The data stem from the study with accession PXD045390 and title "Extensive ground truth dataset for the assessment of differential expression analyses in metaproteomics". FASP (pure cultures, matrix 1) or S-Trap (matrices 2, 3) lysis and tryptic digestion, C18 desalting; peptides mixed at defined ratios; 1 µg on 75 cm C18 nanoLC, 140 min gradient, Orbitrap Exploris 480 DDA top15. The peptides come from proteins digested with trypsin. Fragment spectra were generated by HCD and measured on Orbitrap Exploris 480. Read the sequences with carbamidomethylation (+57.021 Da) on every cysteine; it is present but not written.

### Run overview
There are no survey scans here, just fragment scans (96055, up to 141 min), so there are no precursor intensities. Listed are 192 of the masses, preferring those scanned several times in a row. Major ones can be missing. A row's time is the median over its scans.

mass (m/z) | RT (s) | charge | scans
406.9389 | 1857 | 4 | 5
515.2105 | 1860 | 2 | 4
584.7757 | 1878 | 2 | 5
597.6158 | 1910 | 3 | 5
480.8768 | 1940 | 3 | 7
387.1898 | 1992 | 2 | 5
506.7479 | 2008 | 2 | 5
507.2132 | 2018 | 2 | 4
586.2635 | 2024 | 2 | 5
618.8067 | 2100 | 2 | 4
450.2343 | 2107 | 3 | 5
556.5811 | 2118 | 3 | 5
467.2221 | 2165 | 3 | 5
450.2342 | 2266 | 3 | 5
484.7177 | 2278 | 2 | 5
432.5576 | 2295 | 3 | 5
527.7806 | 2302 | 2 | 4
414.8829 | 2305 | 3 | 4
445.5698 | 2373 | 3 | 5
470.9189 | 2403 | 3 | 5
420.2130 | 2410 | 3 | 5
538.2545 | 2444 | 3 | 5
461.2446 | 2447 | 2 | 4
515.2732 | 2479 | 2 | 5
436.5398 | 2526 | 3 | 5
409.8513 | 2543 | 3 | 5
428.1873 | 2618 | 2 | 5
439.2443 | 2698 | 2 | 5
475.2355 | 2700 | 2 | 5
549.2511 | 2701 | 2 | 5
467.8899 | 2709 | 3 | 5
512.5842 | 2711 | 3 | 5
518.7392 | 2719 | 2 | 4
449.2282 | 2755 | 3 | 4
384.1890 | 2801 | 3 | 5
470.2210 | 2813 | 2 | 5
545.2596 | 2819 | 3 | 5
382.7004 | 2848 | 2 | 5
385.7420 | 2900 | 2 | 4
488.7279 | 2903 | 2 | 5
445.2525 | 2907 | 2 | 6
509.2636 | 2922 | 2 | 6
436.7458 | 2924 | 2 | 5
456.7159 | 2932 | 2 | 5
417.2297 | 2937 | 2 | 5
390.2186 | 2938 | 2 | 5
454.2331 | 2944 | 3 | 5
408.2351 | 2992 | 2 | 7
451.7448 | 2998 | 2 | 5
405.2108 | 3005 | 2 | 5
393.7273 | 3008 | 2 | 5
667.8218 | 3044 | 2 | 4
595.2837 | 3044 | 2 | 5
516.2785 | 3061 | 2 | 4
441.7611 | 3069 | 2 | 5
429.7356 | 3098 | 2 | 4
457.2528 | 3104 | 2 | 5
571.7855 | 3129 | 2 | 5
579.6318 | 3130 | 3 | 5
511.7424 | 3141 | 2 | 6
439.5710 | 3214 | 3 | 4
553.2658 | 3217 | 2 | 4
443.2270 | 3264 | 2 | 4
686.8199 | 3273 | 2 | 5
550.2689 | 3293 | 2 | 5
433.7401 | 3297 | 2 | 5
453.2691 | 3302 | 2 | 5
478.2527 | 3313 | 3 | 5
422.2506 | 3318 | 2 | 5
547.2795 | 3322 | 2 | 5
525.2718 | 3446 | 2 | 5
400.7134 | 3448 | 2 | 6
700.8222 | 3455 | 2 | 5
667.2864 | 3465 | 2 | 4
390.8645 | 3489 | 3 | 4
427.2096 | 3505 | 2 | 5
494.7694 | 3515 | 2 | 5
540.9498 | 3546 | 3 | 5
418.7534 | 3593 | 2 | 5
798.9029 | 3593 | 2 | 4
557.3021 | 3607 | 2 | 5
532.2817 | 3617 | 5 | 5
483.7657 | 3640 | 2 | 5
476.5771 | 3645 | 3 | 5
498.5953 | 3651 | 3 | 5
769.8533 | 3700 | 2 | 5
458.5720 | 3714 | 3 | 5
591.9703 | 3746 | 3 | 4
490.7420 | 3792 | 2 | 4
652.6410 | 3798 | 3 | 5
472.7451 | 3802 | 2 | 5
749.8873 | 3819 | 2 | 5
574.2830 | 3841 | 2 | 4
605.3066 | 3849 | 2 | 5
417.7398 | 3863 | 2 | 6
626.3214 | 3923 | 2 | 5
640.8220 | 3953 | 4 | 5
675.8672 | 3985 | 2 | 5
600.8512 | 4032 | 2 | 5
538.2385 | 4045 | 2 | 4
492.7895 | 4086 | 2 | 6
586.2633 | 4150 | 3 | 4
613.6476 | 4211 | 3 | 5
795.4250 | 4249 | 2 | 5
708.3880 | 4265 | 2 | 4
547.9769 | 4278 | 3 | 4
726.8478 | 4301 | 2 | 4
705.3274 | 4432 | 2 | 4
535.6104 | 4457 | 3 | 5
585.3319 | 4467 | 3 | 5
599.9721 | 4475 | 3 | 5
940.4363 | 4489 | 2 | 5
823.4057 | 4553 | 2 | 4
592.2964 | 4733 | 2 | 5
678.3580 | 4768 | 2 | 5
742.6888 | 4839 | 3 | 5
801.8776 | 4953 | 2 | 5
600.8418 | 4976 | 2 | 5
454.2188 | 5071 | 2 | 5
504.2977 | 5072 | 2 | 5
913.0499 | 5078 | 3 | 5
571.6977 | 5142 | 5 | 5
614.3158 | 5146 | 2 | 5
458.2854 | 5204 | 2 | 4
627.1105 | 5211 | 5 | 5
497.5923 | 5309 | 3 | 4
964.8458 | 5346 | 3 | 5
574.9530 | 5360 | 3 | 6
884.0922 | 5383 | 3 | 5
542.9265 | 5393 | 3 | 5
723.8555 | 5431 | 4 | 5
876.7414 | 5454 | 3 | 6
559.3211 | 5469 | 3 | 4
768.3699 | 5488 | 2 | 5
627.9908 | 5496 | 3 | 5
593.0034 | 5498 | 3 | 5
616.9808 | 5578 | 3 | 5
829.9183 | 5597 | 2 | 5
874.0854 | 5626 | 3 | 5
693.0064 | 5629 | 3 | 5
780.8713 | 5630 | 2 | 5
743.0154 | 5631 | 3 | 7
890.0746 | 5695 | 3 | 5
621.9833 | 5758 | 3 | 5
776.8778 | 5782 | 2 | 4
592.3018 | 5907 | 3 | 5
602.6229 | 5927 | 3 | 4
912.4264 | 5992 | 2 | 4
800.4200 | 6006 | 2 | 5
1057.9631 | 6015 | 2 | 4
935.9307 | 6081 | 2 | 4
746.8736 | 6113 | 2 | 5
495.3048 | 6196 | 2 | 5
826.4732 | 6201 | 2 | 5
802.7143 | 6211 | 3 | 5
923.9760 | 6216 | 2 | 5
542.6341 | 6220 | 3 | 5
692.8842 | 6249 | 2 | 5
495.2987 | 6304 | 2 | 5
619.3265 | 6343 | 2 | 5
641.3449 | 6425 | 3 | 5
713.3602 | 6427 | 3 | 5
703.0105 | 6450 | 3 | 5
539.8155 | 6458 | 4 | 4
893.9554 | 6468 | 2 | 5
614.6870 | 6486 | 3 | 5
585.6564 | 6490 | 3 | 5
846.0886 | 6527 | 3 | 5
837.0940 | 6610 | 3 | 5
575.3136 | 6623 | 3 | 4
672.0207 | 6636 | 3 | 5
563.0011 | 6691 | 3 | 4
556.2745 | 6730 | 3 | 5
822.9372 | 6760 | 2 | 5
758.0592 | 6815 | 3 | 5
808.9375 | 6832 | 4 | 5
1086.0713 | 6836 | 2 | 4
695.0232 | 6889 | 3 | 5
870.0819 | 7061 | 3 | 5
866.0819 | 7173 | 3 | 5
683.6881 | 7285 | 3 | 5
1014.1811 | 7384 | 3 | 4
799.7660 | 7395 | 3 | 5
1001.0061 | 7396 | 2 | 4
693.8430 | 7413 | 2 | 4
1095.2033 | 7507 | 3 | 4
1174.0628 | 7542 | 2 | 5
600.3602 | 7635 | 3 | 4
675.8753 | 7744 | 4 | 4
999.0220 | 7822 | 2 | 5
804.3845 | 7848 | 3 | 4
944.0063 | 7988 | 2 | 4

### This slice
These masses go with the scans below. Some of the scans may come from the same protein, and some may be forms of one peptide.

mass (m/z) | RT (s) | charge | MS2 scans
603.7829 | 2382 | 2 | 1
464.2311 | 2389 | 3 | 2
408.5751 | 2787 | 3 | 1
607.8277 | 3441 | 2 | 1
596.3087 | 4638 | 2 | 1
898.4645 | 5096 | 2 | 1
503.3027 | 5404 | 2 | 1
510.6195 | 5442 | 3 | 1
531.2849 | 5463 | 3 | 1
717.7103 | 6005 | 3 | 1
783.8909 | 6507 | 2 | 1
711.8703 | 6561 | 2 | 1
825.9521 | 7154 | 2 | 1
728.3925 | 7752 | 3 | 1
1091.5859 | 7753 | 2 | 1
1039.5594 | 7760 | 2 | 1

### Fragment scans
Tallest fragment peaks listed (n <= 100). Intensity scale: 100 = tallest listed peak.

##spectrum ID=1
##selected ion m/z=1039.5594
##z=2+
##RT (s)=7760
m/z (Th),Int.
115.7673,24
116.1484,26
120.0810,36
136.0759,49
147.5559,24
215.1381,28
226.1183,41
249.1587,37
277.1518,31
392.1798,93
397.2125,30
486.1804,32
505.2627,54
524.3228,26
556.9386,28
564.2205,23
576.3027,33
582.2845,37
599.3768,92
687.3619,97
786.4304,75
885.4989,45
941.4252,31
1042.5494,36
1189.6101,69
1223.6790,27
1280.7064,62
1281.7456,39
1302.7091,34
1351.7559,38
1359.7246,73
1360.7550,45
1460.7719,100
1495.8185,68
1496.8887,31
Peak assignments:
| m/z | ion |
|---|---|
| 120.0810 | imm F |
| 136.0759 | imm Y |
| 215.1381 | internal IT |
| 249.1587 | a(2) |
| 277.1518 | b(2) |
| 392.1798 | b(3) |
| 505.2627 | b(4) |
| 599.3768 | y(5) |
| 1042.5494 | y(9) |
| 1189.6101 | y(10) |
| 1302.7091 | y(11) |
| 1359.7246 | y(12) |
| 1460.7719 | y(13) |
First choice: YLDLITGLFQAEDPEILK (very strong, 99%)
Source protein: Chromosomal replication initiator protein DnaA (dnaA, Q1MMD6, Rhizobium johnstonii)

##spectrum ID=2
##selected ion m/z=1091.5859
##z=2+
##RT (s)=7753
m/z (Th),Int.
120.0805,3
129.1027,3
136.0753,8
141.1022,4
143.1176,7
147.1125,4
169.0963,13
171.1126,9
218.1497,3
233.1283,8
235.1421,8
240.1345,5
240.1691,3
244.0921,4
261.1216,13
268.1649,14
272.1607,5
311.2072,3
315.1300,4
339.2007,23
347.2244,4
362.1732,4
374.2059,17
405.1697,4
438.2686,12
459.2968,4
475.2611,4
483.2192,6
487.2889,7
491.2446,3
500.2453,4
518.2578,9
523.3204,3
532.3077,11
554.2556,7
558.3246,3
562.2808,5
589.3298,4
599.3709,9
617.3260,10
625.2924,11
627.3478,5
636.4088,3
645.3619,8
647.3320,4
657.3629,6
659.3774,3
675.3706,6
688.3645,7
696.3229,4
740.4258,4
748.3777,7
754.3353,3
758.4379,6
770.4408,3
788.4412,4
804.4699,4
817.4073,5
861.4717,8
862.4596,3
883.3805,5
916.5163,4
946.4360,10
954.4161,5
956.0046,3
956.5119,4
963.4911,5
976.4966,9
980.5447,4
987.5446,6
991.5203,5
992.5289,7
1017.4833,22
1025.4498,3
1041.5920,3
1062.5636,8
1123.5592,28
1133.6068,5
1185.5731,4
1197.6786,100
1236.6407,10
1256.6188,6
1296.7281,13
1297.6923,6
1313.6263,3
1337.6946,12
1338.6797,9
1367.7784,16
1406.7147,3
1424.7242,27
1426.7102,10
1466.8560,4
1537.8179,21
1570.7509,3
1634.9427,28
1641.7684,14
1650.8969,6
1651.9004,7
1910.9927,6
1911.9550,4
Peak assignments:
| m/z | ion |
|---|---|
| 120.0805 | imm F |
| 129.1027 | y(1)-H2O |
| 136.0753 | imm Y |
| 143.1176 | a(2) |
| 147.1125 | y(1) |
| 171.1126 | b(2) |
| 272.1607 | b(3) |
| 347.2244 | y(3) |
| 362.1732 | internal TPY |
| 374.2059 | internal PYL |
| 487.2889 | internal PYLL |
| 532.3077 | y(5) |
| 562.2808 | y(10)²⁺ |
| 627.3478 | b(6)-H2O |
| 645.3619 | b(6) |
| 647.3320 | y(6) |
| 740.4258 | b(7)-H2O |
| 748.3777 | y(7) |
| 758.4379 | b(7) |
| 861.4717 | y(8) |
| 956.0046 | y(17)²⁺ |
| 956.5119 | y(17)²⁺ isotope |
| 976.4966 | y(9) |
| 1041.5920 | b(10)-H2O |
| 1123.5592 | y(10) |
| 1236.6407 | y(11) |
| 1337.6946 | y(12) |
| 1406.7147 | y(13)-H2O |
| 1424.7242 | y(13) |
| 1537.8179 | y(14) |
| 1650.8969 | y(15) |
| 1651.9004 | y(15) isotope |
| 1910.9927 | y(17) |
First choice: AVTPYLLSTIFDLTDGQSLK (very strong, 99%)
Source protein: Pseudouridine-5'-phosphate glycosidase 1 (psuG1, Q1MFZ6, Rhizobium johnstonii)
Another precursor seems to contribute: EGFAIVAEEAPAAGGEAAPAVAVPIAQLLASADAK (3+, m/z 1092.57): y(2) 218.1497, y(5) 491.2446, b(5) 518.2578, b(6) 617.3260, y(7) 675.3706, b(7) 688.3645, b(8) 817.4073, y(10) 987.5446, b(10) 1017.4833, b(12) 1185.5731, y(12) 1197.6786, b(13) 1256.6188, b(14) 1313.6263, y(14) 1367.7784, y(15) 1466.8560, y(17) 1634.9427, b(18) 1641.7684

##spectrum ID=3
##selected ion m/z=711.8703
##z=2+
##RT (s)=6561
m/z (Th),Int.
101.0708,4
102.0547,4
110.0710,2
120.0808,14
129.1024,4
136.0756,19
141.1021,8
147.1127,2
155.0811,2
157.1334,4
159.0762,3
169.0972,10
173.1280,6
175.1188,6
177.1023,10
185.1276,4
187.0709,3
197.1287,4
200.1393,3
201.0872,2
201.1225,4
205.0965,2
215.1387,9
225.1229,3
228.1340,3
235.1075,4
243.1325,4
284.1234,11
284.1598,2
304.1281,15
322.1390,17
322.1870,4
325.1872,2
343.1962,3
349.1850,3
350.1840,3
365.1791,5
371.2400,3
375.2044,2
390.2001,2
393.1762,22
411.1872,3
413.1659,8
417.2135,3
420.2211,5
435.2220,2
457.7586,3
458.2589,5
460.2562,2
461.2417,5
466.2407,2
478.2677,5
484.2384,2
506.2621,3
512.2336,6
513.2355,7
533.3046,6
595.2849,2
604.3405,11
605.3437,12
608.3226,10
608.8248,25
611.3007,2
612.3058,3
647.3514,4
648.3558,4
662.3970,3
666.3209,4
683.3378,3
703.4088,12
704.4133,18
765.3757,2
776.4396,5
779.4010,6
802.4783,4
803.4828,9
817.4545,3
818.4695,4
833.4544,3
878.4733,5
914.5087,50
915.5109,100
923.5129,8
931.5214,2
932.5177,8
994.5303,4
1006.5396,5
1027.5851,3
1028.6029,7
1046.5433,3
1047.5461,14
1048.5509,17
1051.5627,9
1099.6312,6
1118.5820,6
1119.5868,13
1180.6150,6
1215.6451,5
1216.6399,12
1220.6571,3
Peak assignments:
| m/z | ion |
|---|---|
| 101.0708 | imm Q |
| 102.0547 | a(1) |
| 120.0808 | imm F |
| 175.1188 | y(1) |
| 215.1387 | a(2) |
| 225.1229 | b(2)-H2O |
| 243.1325 | b(2) |
| 322.1870 | y(2) |
| 411.1872 | b(4)-H2O |
| 647.3514 | y(11)²⁺ |
| 662.3970 | y(5) |
| 776.4396 | y(6) |
| 923.5129 | y(7) |
| 994.5303 | y(8) |
| 1051.5627 | y(9) |
| 1180.6150 | y(10) |
First choice: ELEGAFNQLVFR (strong, 90%)
Source protein: Chromosomal replication initiator protein DnaA (dnaA, Q1MMD6, Rhizobium johnstonii)

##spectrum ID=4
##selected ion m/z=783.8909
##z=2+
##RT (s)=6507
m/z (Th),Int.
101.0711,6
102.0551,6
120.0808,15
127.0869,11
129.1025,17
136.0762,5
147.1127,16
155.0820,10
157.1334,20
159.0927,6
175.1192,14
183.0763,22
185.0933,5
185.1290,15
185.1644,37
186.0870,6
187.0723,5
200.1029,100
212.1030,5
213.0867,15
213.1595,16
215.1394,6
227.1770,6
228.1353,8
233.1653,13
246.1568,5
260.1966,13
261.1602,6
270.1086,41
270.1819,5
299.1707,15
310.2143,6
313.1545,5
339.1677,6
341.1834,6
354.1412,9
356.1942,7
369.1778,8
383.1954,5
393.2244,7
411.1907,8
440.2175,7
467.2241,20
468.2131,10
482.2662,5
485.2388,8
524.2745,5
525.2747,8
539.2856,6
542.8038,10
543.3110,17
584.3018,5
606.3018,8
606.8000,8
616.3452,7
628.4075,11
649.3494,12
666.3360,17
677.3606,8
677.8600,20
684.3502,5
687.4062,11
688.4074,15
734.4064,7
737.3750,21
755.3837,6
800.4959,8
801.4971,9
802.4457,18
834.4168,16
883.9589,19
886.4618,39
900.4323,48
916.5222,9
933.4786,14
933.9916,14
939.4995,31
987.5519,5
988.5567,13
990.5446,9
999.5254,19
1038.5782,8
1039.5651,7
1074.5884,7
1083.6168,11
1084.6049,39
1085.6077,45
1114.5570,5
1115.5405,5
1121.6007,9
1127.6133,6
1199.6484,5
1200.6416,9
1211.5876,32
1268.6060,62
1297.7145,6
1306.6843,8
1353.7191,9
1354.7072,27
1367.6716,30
Peak assignments:
| m/z | ion |
|---|---|
| 101.0711 | imm Q |
| 120.0808 | imm F |
| 136.0762 | imm Y |
| 159.0927 | imm W |
| 175.1192 | y(1) |
| 183.0763 | b(2)-NH3 |
| 200.1029 | b(2) |
| 246.1568 | y(2) |
| 270.1086 | internal GPD |
| 299.1707 | b(3) |
| 339.1677 | b(4)-NH3 |
| 356.1942 | b(4) |
| 369.1778 | internal VGPD |
| 393.2244 | y(3) |
| 606.3018 | y(10)²⁺ |
| 606.8000 | y(10)²⁺ isotope |
| 666.3360 | y(5) |
| 684.3502 | y(12)²⁺ |
| 737.3750 | y(6) |
| 900.4323 | y(7) |
| 1211.5876 | y(10) |
| 1268.6060 | y(11) |
| 1367.6716 | y(12) |
First choice: AQVGPDVYASWFAR (very strong, 99%)
Source protein: Chromosomal replication initiator protein DnaA (dnaA, Q1MMD6, Rhizobium johnstonii)
Another precursor seems to contribute: EGANLVVSANEDLVHSVAEQIR (3+, m/z 784.07): b(2) 187.0723, b(5) 485.2388, b(6) 584.3018, y(5) 616.3452, y(7) 802.4457, y(8) 939.4995

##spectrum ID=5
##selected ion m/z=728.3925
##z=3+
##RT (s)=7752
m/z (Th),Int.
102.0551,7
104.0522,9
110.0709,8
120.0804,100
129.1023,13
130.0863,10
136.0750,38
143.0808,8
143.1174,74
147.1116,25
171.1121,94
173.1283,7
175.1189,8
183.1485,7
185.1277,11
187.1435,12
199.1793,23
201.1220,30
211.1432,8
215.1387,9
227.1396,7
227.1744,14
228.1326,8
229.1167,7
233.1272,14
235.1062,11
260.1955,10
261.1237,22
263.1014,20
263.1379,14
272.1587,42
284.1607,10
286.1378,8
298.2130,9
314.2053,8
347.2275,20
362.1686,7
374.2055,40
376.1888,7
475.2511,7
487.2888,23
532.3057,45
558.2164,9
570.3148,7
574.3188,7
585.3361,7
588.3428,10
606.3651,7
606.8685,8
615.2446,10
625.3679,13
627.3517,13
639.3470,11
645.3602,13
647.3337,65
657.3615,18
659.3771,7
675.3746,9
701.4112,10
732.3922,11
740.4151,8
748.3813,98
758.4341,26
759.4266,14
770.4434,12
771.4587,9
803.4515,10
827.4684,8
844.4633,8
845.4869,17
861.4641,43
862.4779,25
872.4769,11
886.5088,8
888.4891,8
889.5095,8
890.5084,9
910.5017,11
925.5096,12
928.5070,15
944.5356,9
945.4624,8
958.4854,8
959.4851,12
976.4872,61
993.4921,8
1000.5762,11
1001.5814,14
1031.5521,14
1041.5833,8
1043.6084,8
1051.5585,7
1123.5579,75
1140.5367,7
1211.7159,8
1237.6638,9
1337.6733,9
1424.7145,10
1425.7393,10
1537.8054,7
Peak assignments:
| m/z | ion |
|---|---|
| 120.0804 | imm F |
| 129.1023 | y(1)-H2O |
| 130.0863 | y(1)-NH3 |
| 136.0750 | imm Y |
| 143.1174 | a(2) |
| 147.1116 | y(1) |
| 171.1121 | b(2) |
| 173.1283 | internal VT-CO |
| 187.1435 | internal TI-CO |
| 199.1793 | internal LL-CO |
| 201.1220 | internal VT |
| 215.1387 | internal TI |
| 227.1744 | internal LL |
| 229.1167 | internal DL |
| 233.1272 | internal PY-CO |
| 235.1062 | internal FD-CO |
| 260.1955 | y(2) |
| 261.1237 | internal PY |
| 263.1014 | internal FD |
| 272.1587 | b(3) |
| 314.2053 | internal LLS |
| 347.2275 | y(3) |
| 362.1686 | internal TPY |
| 374.2055 | internal PYL |
| 475.2511 | internal TPYL |
| 487.2888 | internal PYLL |
| 532.3057 | y(5) |
| 574.3188 | internal PYLLS |
| 627.3517 | b(6)-H2O |
| 645.3602 | b(6) |
| 647.3337 | y(6) |
| 748.3813 | y(7) |
| 758.4341 | b(7) |
| 827.4684 | b(8)-H2O |
| 861.4641 | y(8) |
| 928.5070 | b(9)-H2O |
| 958.4854 | y(9)-H2O |
| 959.4851 | y(9)-H2O isotope |
| 976.4872 | y(9) |
| 1041.5833 | b(10)-H2O |
| 1123.5579 | y(10) |
| 1424.7145 | y(13) |
| 1537.8054 | y(14) |
First choice: AVTPYLLSTIFDLTDGQSLK isolated at M+1 (very strong, 99%)
Source protein: Pseudouridine-5'-phosphate glycosidase 1 (psuG1, Q1MFZ6, Rhizobium johnstonii)

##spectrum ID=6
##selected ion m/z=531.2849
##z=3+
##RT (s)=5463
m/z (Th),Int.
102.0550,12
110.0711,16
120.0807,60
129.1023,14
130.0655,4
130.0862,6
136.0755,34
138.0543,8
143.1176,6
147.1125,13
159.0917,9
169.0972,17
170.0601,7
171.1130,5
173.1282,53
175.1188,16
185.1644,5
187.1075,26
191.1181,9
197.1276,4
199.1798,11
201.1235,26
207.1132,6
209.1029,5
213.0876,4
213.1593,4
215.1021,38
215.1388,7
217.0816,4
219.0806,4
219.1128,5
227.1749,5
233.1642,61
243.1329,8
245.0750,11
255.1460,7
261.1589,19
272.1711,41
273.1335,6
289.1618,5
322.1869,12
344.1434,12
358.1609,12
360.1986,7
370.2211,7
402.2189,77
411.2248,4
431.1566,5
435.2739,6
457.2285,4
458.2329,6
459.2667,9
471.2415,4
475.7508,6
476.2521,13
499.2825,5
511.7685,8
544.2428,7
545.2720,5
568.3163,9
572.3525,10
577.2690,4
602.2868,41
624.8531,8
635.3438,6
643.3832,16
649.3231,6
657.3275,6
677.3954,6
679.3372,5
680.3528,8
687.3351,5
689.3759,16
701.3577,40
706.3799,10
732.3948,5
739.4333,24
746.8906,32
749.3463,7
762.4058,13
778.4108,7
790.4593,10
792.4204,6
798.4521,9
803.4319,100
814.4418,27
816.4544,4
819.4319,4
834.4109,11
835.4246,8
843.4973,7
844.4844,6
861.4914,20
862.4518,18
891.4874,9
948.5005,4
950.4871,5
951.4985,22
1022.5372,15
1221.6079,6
Peak assignments:
| m/z | ion |
|---|---|
| 102.0550 | imm E |
| 110.0711 | imm H |
| 175.1188 | y(1) |
| 187.1075 | a(2) |
| 215.1021 | b(2) |
| 255.1460 | y(2)-NH3 |
| 272.1711 | y(2) |
| 273.1335 | y(5)²⁺ |
| 322.1869 | internal LAH |
| 344.1434 | b(3) |
| 358.1609 | internal DEL |
| 435.2739 | internal LLAH |
| 457.2285 | b(4) |
| 458.2329 | y(4) |
| 471.2415 | internal DELL |
| 476.2521 | y(9)²⁺ |
| 511.7685 | y(10)²⁺ |
| 545.2720 | y(5) |
| 568.3163 | y(11)²⁺ |
| 602.2868 | y(6) |
| 624.8531 | y(12)²⁺ |
| 689.3759 | y(13)²⁺ |
| 701.3577 | y(7) |
| 746.8906 | y(14)²⁺ |
| 778.4108 | b(7) |
| 814.4418 | y(8) |
| 891.4874 | b(8) |
| 951.4985 | y(9) |
| 1022.5372 | y(10) |
First choice: VDELLAHLVGSGEPR (very strong, 99%)
Source protein: Chromosomal replication initiator protein DnaA (dnaA, Q1MMD6, Rhizobium johnstonii)
Another precursor seems to contribute: SIAFALVAGGR (2+, m/z 531.31): b(2) 201.1235, y(3) 289.1618, y(4) 360.1986, y(5) 459.2667, y(6) 572.3525, y(7) 643.3832, y(8) 790.4593, y(9) 861.4914

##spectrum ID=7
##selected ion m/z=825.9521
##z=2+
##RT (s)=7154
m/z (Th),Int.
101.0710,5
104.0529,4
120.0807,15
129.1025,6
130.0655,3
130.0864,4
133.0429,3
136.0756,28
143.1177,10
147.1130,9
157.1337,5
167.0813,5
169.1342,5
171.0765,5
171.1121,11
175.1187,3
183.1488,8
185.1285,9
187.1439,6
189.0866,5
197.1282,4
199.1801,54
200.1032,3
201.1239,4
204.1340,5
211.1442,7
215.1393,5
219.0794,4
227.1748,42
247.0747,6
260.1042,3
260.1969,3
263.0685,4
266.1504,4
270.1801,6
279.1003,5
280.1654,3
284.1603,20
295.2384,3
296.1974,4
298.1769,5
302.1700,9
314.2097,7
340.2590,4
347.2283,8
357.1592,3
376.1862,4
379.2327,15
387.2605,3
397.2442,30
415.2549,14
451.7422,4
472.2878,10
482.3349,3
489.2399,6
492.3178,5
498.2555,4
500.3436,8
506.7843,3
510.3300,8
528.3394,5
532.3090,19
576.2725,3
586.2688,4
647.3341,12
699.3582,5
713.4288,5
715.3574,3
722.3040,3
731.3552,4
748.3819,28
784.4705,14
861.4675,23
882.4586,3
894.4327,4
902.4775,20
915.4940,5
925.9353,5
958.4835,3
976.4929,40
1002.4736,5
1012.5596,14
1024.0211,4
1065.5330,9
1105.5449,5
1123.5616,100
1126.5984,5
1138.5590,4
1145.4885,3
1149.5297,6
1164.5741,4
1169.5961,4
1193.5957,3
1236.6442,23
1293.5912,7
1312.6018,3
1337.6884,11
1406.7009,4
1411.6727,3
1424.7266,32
Compared with scan 2, this peptide measures about 531.27 Da lighter. Recurring here: that scan's y(6), y(7), y(8), y(9), y(10), y(11), y(12) and y(13). Moved by the same mass: scan 2's b(7) to 227.1748 (b(2) here).
Peak assignments:
| m/z | ion |
|---|---|
| 101.0710 | imm Q |
| 120.0807 | imm F |
| 129.1025 | y(1)-H2O |
| 130.0864 | y(1)-NH3 |
| 147.1130 | y(1) |
| 171.0765 | internal ST-H2O |
| 187.1439 | internal TI-CO |
| 189.0866 | internal ST |
| 197.1282 | internal TI-H2O |
| 199.1801 | a(2) |
| 201.1239 | internal LS |
| 215.1393 | internal TI |
| 227.1748 | b(2) |
| 260.1969 | y(2) |
| 284.1603 | internal LST-H2O |
| 296.1974 | b(3)-H2O |
| 302.1700 | internal LST |
| 314.2097 | b(3) |
| 347.2283 | y(3) |
| 376.1862 | internal IFD |
| 387.2605 | a(4) |
| 397.2442 | b(4)-H2O |
| 415.2549 | b(4) |
| 500.3436 | a(5) |
| 510.3300 | b(5)-H2O |
| 528.3394 | b(5) |
| 532.3090 | y(5) |
| 647.3341 | y(6) |
| 731.3552 | y(7)-NH3 |
| 748.3819 | y(7) |
| 861.4675 | y(8) |
| 958.4835 | y(9)-H2O |
| 976.4929 | y(9) |
| 1105.5449 | y(10)-H2O |
| 1123.5616 | y(10) |
| 1236.6442 | y(11) |
| 1337.6884 | y(12) |
| 1424.7266 | y(13) |
First choice: LLSTIFDLTDGQSLK (very strong, 99%)
Source protein: Pseudouridine-5'-phosphate glycosidase 1 (psuG1, Q1MFZ6, Rhizobium johnstonii)

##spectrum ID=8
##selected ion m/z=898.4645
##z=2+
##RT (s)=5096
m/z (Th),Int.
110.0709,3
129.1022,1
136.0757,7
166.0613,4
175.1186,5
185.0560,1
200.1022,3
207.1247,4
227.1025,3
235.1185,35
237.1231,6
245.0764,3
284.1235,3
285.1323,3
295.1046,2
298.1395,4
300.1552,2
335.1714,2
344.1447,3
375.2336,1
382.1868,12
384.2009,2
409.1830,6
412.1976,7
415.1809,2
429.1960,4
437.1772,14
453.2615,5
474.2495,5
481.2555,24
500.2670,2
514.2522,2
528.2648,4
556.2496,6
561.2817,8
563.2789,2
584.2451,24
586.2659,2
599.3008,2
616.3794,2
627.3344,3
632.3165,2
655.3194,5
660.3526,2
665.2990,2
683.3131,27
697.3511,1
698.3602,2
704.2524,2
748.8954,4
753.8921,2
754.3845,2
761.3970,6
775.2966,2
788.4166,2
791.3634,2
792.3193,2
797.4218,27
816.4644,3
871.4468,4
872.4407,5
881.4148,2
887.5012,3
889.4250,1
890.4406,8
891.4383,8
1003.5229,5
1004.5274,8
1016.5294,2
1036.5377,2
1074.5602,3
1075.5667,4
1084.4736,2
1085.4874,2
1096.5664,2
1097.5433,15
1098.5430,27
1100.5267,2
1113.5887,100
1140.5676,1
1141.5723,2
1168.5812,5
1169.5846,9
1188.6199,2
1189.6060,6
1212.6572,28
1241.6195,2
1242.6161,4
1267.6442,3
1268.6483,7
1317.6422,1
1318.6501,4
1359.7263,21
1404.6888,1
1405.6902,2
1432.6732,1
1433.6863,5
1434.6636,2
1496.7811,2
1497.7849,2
Peak assignments:
| m/z | ion |
|---|---|
| 175.1186 | y(1) |
| 300.1552 | b(3) |
| 429.1960 | b(4) |
| 500.2670 | a(5) |
| 528.2648 | b(5) |
| 627.3344 | b(6) |
| 632.3165 | y(5) |
| 871.4468 | y(8) |
| 1097.5433 | y(10) |
| 1098.5430 | y(10) isotope |
| 1168.5812 | y(11) |
| 1169.5846 | y(11) isotope |
| 1267.6442 | y(12) |
| 1268.6483 | y(12) isotope |
First choice: ALDEVVAPEPAAPTQMR isolated at M+1 (moderate, 70%)
Source protein: Chromosomal replication initiator protein DnaA (dnaA, Q1MMD6, Rhizobium johnstonii), if the peptide is right

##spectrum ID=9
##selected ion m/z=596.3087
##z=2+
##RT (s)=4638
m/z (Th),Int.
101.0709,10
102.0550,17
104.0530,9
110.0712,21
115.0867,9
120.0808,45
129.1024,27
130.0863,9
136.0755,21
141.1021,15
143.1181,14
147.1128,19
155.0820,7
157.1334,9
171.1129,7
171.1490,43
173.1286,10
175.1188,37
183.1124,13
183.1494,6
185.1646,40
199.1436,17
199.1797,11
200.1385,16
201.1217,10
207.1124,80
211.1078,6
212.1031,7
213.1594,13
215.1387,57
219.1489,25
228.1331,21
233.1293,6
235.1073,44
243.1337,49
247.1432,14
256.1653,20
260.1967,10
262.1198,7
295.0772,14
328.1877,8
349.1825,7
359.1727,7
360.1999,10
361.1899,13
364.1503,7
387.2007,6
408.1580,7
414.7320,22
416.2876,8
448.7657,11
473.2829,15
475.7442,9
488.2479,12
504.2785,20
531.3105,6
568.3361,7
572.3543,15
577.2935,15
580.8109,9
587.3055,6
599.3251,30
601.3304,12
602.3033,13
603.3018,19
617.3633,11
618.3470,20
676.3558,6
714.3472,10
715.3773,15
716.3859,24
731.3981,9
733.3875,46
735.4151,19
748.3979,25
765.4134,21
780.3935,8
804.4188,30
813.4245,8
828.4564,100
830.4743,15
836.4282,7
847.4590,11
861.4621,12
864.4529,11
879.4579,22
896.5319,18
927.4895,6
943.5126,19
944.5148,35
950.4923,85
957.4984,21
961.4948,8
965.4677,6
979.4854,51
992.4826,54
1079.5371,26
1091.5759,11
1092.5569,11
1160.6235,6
Peak assignments:
| m/z | ion |
|---|---|
| 102.0550 | imm E |
| 120.0808 | imm F |
| 175.1188 | y(1) |
| 207.1124 | a(2) |
| 235.1073 | b(2) |
| 364.1503 | b(3) |
| 414.7320 | y(7)²⁺ |
| 504.2785 | y(4) |
| 617.3633 | y(5) |
| 731.3981 | y(6) |
| 828.4564 | y(7) |
| 957.4984 | y(8) |
First choice: SFEPNLSIER (moderate, 70%)
Source protein: Chromosomal replication initiator protein DnaA (dnaA, Q1MMD6, Rhizobium johnstonii), if the peptide is right
Another precursor seems to contribute: VVGMAGVLDSSR (2+, m/z 595.81): b(2) 199.1436, b(3) 256.1653, y(3) 349.1825, y(5) 577.2935, y(7) 733.3875, y(8) 804.4188, y(10) 992.4826

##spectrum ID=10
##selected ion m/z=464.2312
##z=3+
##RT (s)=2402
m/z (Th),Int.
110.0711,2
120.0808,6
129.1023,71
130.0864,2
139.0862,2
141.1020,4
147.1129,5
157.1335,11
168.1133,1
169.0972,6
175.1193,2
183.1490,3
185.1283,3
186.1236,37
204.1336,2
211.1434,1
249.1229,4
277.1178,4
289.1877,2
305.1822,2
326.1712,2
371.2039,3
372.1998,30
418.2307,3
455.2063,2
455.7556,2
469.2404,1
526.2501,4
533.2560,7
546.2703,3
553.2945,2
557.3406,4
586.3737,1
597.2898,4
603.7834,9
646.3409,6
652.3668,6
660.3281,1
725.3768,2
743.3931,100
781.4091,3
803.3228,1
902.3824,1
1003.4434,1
Peak assignments:
| m/z | ion |
|---|---|
| 129.1023 | y(1)-H2O |
| 130.0864 | y(1)-NH3 |
| 147.1129 | y(1) |
| 157.1335 | a(2) |
| 185.1283 | b(2) |
| 186.1236 | y(2)-H2O |
| 204.1336 | y(2) |
| 305.1822 | y(3) |
| 546.2703 | y(10)²⁺ |
| 603.7834 | y(11)²⁺ |
| 660.3281 | y(12)²⁺ |
First choice: ALDSAERDEVTGK (strong, 90%)
Source protein: Pseudouridine-5'-phosphate glycosidase 1 (psuG1, Q1MFZ6, Rhizobium johnstonii)

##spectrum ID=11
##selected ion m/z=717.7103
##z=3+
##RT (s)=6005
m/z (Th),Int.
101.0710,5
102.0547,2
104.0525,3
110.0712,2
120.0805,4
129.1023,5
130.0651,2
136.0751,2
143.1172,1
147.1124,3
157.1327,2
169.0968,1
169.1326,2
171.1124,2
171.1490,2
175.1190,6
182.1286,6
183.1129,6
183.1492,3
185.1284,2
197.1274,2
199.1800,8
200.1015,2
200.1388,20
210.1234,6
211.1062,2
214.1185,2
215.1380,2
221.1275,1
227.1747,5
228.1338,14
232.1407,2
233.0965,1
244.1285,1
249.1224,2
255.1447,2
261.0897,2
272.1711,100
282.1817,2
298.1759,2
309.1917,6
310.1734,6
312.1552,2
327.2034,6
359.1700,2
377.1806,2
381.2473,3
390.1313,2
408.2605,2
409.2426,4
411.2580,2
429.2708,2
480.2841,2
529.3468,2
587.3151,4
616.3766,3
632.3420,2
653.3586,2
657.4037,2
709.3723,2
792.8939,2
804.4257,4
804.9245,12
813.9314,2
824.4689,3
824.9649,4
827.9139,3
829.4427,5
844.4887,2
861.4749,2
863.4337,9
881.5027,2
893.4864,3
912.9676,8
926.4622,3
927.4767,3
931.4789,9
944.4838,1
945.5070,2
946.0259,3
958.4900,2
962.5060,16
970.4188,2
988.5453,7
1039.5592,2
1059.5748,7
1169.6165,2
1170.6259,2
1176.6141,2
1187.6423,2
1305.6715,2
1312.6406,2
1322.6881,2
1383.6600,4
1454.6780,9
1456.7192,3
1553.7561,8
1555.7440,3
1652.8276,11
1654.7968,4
Peak assignments:
| m/z | ion |
|---|---|
| 101.0710 | a(1) |
| 102.0547 | imm E |
| 143.1172 | internal VA-CO |
| 169.0968 | internal AP |
| 171.1124 | internal VA |
| 175.1190 | y(1) |
| 200.1388 | a(2) |
| 210.1234 | b(2)-H2O |
| 211.1062 | b(2)-NH3 |
| 228.1338 | b(2) |
| 255.1447 | y(2)-NH3 |
| 272.1711 | y(2) |
| 309.1917 | b(3)-H2O |
| 310.1734 | b(3)-NH3 |
| 327.2034 | b(3) |
| 408.2605 | b(4)-H2O |
| 409.2426 | b(4)-NH3 |
| 480.2841 | b(5)-NH3 |
| 587.3151 | y(5) |
| 827.9139 | y(14)²⁺ |
| 829.4427 | y(7) |
| 863.4337 | y(15)²⁺ |
| 893.4864 | b(9)-NH3 |
| 912.9676 | y(16)²⁺ |
| 931.4789 | b(17)-H2O²⁺ |
| 958.4900 | y(8) |
| 962.5060 | y(17)²⁺ |
| 1176.6141 | b(11)-NH3 |
| 1305.6715 | b(12)-NH3 |
| 1322.6881 | b(12) |
First choice: QVVVAADRAPWELESLDPR (very strong, 99%)
Source protein: Chromosomal replication initiator protein DnaA (dnaA, Q1MMD6, Rhizobium johnstonii)

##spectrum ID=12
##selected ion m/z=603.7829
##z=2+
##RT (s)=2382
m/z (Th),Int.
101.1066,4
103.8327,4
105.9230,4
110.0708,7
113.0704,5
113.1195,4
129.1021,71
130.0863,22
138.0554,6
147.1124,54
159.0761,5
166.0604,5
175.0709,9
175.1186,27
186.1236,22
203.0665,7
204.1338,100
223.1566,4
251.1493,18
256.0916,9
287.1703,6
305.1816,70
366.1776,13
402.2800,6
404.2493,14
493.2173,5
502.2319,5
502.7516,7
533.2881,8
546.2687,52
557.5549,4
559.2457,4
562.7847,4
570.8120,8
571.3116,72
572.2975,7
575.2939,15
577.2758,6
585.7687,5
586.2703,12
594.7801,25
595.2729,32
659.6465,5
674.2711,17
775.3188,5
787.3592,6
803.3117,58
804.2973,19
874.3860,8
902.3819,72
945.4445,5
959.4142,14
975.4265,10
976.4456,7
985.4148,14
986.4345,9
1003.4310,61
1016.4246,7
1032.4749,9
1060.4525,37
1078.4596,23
Compared with scan 10, the neutral mass is about 184.12 Da lighter. Recurring here: that scan's y(1), y(2), y(3) and y(10)²⁺.
Peak assignments:
| m/z | ion |
|---|---|
| 101.1066 | imm K |
| 129.1021 | y(1)-H2O |
| 130.0863 | y(1)-NH3 |
| 147.1124 | y(1) |
| 159.0761 | internal SA |
| 175.0709 | a(2) |
| 186.1236 | y(2)-H2O |
| 203.0665 | b(2) |
| 204.1338 | y(2) |
| 256.0916 | b(3)-H2O |
| 287.1703 | y(3)-H2O |
| 305.1816 | y(3) |
| 404.2493 | y(4) |
| 493.2173 | b(9)-H2O²⁺ |
| 502.7516 | y(9)²⁺ |
| 533.2881 | y(5) |
| 546.2687 | y(10)²⁺ |
| 559.2457 | b(5) |
| 594.7801 | parent-H2O²⁺ |
| 595.2729 | parent-NH3²⁺ |
| 674.2711 | b(6) |
| 775.3188 | a(7) |
| 803.3117 | b(7) |
| 874.3860 | a(8) |
| 902.3819 | b(8) |
| 985.4148 | b(9)-H2O |
| 1003.4310 | b(9) |
| 1060.4525 | b(10) |
First choice: DSAERDEVTGK (very strong, 99%)
Source protein: Pseudouridine-5'-phosphate glycosidase 1 (psuG1, Q1MFZ6, Rhizobium johnstonii)

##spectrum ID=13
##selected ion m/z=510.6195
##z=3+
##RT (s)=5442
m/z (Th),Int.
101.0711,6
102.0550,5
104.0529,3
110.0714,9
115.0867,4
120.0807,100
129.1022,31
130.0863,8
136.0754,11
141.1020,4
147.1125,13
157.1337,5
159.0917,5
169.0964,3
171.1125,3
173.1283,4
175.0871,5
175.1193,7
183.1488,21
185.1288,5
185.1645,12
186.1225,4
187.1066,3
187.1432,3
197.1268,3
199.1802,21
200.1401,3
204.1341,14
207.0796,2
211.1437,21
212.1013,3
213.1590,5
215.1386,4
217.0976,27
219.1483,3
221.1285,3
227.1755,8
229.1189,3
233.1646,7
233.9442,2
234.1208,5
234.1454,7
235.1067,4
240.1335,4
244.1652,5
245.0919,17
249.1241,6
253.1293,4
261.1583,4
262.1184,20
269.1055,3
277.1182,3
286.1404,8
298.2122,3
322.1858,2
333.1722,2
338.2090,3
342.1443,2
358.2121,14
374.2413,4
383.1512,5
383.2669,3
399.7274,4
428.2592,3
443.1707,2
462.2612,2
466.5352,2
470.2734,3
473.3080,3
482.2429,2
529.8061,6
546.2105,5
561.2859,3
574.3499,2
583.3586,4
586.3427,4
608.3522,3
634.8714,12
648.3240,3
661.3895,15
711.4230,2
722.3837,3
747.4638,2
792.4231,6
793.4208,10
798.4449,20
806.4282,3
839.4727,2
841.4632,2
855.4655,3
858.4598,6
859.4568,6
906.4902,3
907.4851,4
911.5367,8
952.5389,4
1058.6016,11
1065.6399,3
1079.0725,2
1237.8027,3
Peak assignments:
| m/z | ion |
|---|---|
| 110.0714 | imm H |
| 120.0807 | imm F |
| 129.1022 | y(1)-H2O |
| 130.0863 | y(1)-NH3 |
| 147.1125 | y(1) |
| 186.1225 | y(2)-H2O |
| 187.1066 | y(2)-NH3 |
| 204.1341 | y(2) |
| 234.1208 | a(2) |
| 245.0919 | b(2)-NH3 |
| 262.1184 | b(2) |
| 342.1443 | b(3)-NH3 |
| 358.2121 | internal PLF |
| 374.2413 | y(4) |
| 399.7274 | y(8)²⁺ |
| 473.3080 | y(5) |
| 529.8061 | y(10)²⁺ |
| 574.3499 | y(6) |
| 586.3427 | y(11)²⁺ |
| 608.3522 | internal PLFIH |
| 634.8714 | y(12)²⁺ |
| 661.3895 | y(7) |
| 798.4449 | y(8) |
| 911.5367 | y(9) |
| 1058.6016 | y(10) |
First choice: FNPLFIHSTVGLGK (very strong, 99%)
Source protein: Chromosomal replication initiator protein DnaA (dnaA, Q1MMD6, Rhizobium johnstonii)

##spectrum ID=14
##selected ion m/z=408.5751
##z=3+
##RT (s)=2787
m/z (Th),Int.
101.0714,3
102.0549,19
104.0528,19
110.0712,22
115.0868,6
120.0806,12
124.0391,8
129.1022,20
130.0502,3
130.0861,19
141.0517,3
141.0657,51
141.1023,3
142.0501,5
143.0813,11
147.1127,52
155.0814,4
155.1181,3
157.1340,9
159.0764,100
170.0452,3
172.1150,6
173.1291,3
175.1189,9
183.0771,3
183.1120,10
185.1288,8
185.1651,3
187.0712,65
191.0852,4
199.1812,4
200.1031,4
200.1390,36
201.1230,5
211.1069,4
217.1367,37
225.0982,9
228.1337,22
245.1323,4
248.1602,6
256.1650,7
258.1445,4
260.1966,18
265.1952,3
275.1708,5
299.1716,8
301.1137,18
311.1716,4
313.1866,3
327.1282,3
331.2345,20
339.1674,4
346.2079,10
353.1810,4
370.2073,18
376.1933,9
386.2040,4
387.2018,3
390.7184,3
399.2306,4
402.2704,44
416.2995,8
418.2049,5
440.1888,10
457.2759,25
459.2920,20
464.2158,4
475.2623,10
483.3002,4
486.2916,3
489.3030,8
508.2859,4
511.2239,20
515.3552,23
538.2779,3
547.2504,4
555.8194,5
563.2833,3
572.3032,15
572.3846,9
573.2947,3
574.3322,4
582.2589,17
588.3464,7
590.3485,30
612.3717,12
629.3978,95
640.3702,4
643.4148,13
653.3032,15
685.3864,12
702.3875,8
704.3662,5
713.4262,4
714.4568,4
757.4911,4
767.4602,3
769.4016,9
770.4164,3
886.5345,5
Peak assignments:
| m/z | ion |
|---|---|
| 102.0549 | imm E |
| 110.0712 | imm H |
| 173.1291 | a(2) |
| 175.1189 | y(1) |
| 183.1120 | b(2)-H2O |
| 200.1390 | y(3)-NH3²⁺ |
| 201.1230 | b(2) |
| 265.1952 | y(4)²⁺ |
| 339.1674 | b(6)-H2O²⁺ |
| 416.2995 | y(3) |
| 555.8194 | y(9)²⁺ |
| 757.4911 | y(6) |
| 886.5345 | y(7) |
First choice: LSHEVELLKR (strong, 90%)
Source protein: Chromosomal replication initiator protein DnaA (dnaA, Q1MMD6, Rhizobium johnstonii)
Another precursor seems to contribute: HSSAGAAALLAQK (3+, m/z 408.89): y(1) 147.1127, b(2) 225.0982, y(2) 275.1708, y(3) 346.2079, b(5) 440.1888, y(4) 459.2920, b(6) 511.2239, b(7) 582.2589, y(6) 643.4148, b(8) 653.3032

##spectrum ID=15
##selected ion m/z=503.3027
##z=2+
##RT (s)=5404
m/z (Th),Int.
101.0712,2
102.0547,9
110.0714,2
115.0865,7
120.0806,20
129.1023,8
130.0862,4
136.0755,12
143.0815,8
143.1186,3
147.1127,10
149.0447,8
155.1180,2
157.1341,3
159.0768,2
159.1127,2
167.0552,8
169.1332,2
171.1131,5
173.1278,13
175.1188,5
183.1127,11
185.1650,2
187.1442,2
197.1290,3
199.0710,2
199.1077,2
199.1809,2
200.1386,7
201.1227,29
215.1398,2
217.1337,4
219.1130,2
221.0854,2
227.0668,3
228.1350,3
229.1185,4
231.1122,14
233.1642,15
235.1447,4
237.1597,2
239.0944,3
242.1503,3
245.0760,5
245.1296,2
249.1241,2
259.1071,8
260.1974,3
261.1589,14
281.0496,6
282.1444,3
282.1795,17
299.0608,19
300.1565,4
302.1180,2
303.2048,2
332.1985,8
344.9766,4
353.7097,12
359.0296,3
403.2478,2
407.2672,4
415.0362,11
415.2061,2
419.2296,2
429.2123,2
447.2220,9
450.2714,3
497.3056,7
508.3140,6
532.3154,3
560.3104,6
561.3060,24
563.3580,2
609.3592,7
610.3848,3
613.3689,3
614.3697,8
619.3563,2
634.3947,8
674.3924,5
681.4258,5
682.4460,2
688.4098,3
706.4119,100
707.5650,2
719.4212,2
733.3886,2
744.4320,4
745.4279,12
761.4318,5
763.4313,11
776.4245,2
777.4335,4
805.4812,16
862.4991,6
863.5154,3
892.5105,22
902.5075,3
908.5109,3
Peak assignments:
| m/z | ion |
|---|---|
| 120.0806 | imm F |
| 129.1023 | y(1)-H2O |
| 130.0862 | y(1)-NH3 |
| 147.1127 | y(1) |
| 169.1332 | internal VP-CO |
| 171.1131 | internal PT-CO |
| 173.1278 | a(2) |
| 183.1127 | b(2)-H2O |
| 197.1290 | internal VP |
| 199.1077 | internal PT |
| 201.1227 | b(2) |
| 231.1122 | internal TF-H2O |
| 233.1642 | internal FL-CO |
| 249.1241 | internal TF |
| 260.1974 | y(2) |
| 261.1589 | internal FL |
| 282.1444 | internal PTT-H2O |
| 282.1795 | b(3)-H2O |
| 300.1565 | internal PTT |
| 353.7097 | y(6)²⁺ |
| 403.2478 | y(7)²⁺ |
| 407.2672 | y(3) |
| 447.2220 | internal PTTF |
| 508.3140 | y(4) |
| 560.3104 | internal PTTFL |
| 609.3592 | y(5) |
| 688.4098 | y(6)-H2O |
| 706.4119 | y(6) |
| 805.4812 | y(7) |
| 892.5105 | y(8) |
First choice: LSVPTTFLK (very strong, 99%)
Source protein: Chromosomal replication initiator protein DnaA (dnaA, Q1MMD6, Rhizobium johnstonii)

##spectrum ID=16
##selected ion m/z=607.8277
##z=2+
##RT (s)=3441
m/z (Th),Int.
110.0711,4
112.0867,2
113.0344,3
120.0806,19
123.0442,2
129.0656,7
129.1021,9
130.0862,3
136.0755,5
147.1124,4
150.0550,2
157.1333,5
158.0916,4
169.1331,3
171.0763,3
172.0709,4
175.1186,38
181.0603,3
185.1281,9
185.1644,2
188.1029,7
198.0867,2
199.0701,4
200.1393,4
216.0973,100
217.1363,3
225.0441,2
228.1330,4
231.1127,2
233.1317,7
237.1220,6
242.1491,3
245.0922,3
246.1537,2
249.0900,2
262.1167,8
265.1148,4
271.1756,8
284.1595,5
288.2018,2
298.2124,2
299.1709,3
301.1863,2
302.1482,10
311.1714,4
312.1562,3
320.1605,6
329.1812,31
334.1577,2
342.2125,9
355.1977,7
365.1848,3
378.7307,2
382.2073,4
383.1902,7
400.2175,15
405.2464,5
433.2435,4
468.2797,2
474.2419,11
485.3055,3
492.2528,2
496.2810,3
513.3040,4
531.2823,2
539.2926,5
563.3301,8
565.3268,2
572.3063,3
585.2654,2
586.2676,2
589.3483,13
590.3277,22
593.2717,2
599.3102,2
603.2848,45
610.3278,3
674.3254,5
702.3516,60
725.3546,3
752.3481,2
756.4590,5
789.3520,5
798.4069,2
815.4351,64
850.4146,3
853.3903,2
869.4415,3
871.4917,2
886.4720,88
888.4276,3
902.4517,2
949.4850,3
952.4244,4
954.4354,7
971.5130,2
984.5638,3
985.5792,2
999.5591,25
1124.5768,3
Peak assignments:
| m/z | ion |
|---|---|
| 112.0867 | imm R-NH3 |
| 157.1333 | internal IA-CO |
| 158.0916 | y(1)-NH3 |
| 175.1186 | y(1) |
| 185.1281 | internal IA |
| 188.1029 | a(2) |
| 198.0867 | b(2)-H2O |
| 199.0701 | b(2)-NH3 |
| 200.1393 | internal NI-CO |
| 216.0973 | b(2) |
| 228.1330 | internal NI |
| 246.1537 | y(2) |
| 298.2124 | internal IAL |
| 299.1709 | internal NIA |
| 301.1863 | a(3) |
| 302.1482 | y(5)²⁺ |
| 311.1714 | b(3)-H2O |
| 312.1562 | b(3)-NH3 |
| 329.1812 | b(3) |
| 382.2073 | b(4)-H2O |
| 383.1902 | b(4)-NH3 |
| 400.2175 | b(4) |
| 474.2419 | y(4) |
| 485.3055 | a(5) |
| 496.2810 | b(5)-NH3 |
| 513.3040 | b(5) |
| 585.2654 | y(5)-H2O |
| 599.3102 | parent-NH3²⁺ |
| 603.2848 | y(5) |
| 702.3516 | y(6) |
| 798.4069 | y(7)-NH3 |
| 815.4351 | y(7) |
| 869.4415 | y(8)-NH3 |
| 886.4720 | y(8) |
| 999.5591 | y(9) |
First choice: TNIALVENNAR (very strong, 99%)
Source protein: Pseudouridine-5'-phosphate glycosidase 1 (psuG1, Q1MFZ6, Rhizobium johnstonii)

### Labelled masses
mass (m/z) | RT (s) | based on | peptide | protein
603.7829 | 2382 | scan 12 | DSAERDEVTGK | psuG1
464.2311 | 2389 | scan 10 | ALDSAERDEVTGK | psuG1
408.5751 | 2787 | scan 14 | LSHEVELLKR | dnaA
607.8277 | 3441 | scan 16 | TNIALVENNAR | psuG1
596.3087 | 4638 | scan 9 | SFEPNLSIER (uncertain) | dnaA, if the peptide is right
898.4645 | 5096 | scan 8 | ALDEVVAPEPAAPTQMR isolated at M+1 (uncertain) | dnaA, if the peptide is right
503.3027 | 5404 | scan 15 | LSVPTTFLK | dnaA
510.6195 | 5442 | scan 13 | FNPLFIHSTVGLGK | dnaA
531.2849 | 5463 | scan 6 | VDELLAHLVGSGEPR | dnaA
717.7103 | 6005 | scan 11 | QVVVAADRAPWELESLDPR | dnaA
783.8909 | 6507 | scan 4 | AQVGPDVYASWFAR | dnaA
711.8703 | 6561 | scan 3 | ELEGAFNQLVFR | dnaA
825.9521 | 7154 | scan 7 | LLSTIFDLTDGQSLK | psuG1
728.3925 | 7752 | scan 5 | AVTPYLLSTIFDLTDGQSLK isolated at M+1 | psuG1
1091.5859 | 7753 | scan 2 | AVTPYLLSTIFDLTDGQSLK | psuG1
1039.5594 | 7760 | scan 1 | YLDLITGLFQAEDPEILK | dnaA

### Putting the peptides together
- Scans 1, 3, 4, 6, 11, 13, 14 and 15: 8 peptides of Chromosomal replication initiator protein DnaA (dnaA, Q1MMD6, Rhizobium johnstonii). These scans cover residues 16-29, 42-50, 57-74, 176-189, 273-291, 350-361, 373-387 and 469-478 of its 482 residues. Scans 8 and 9 may belong here too.
- Scans 2, 5, 7, 10, 12 and 16: 5 peptides of Pseudouridine-5'-phosphate glycosidase 1 (psuG1, Q1MFZ6, Rhizobium johnstonii). These scans cover residues 263-306 of its 317 residues.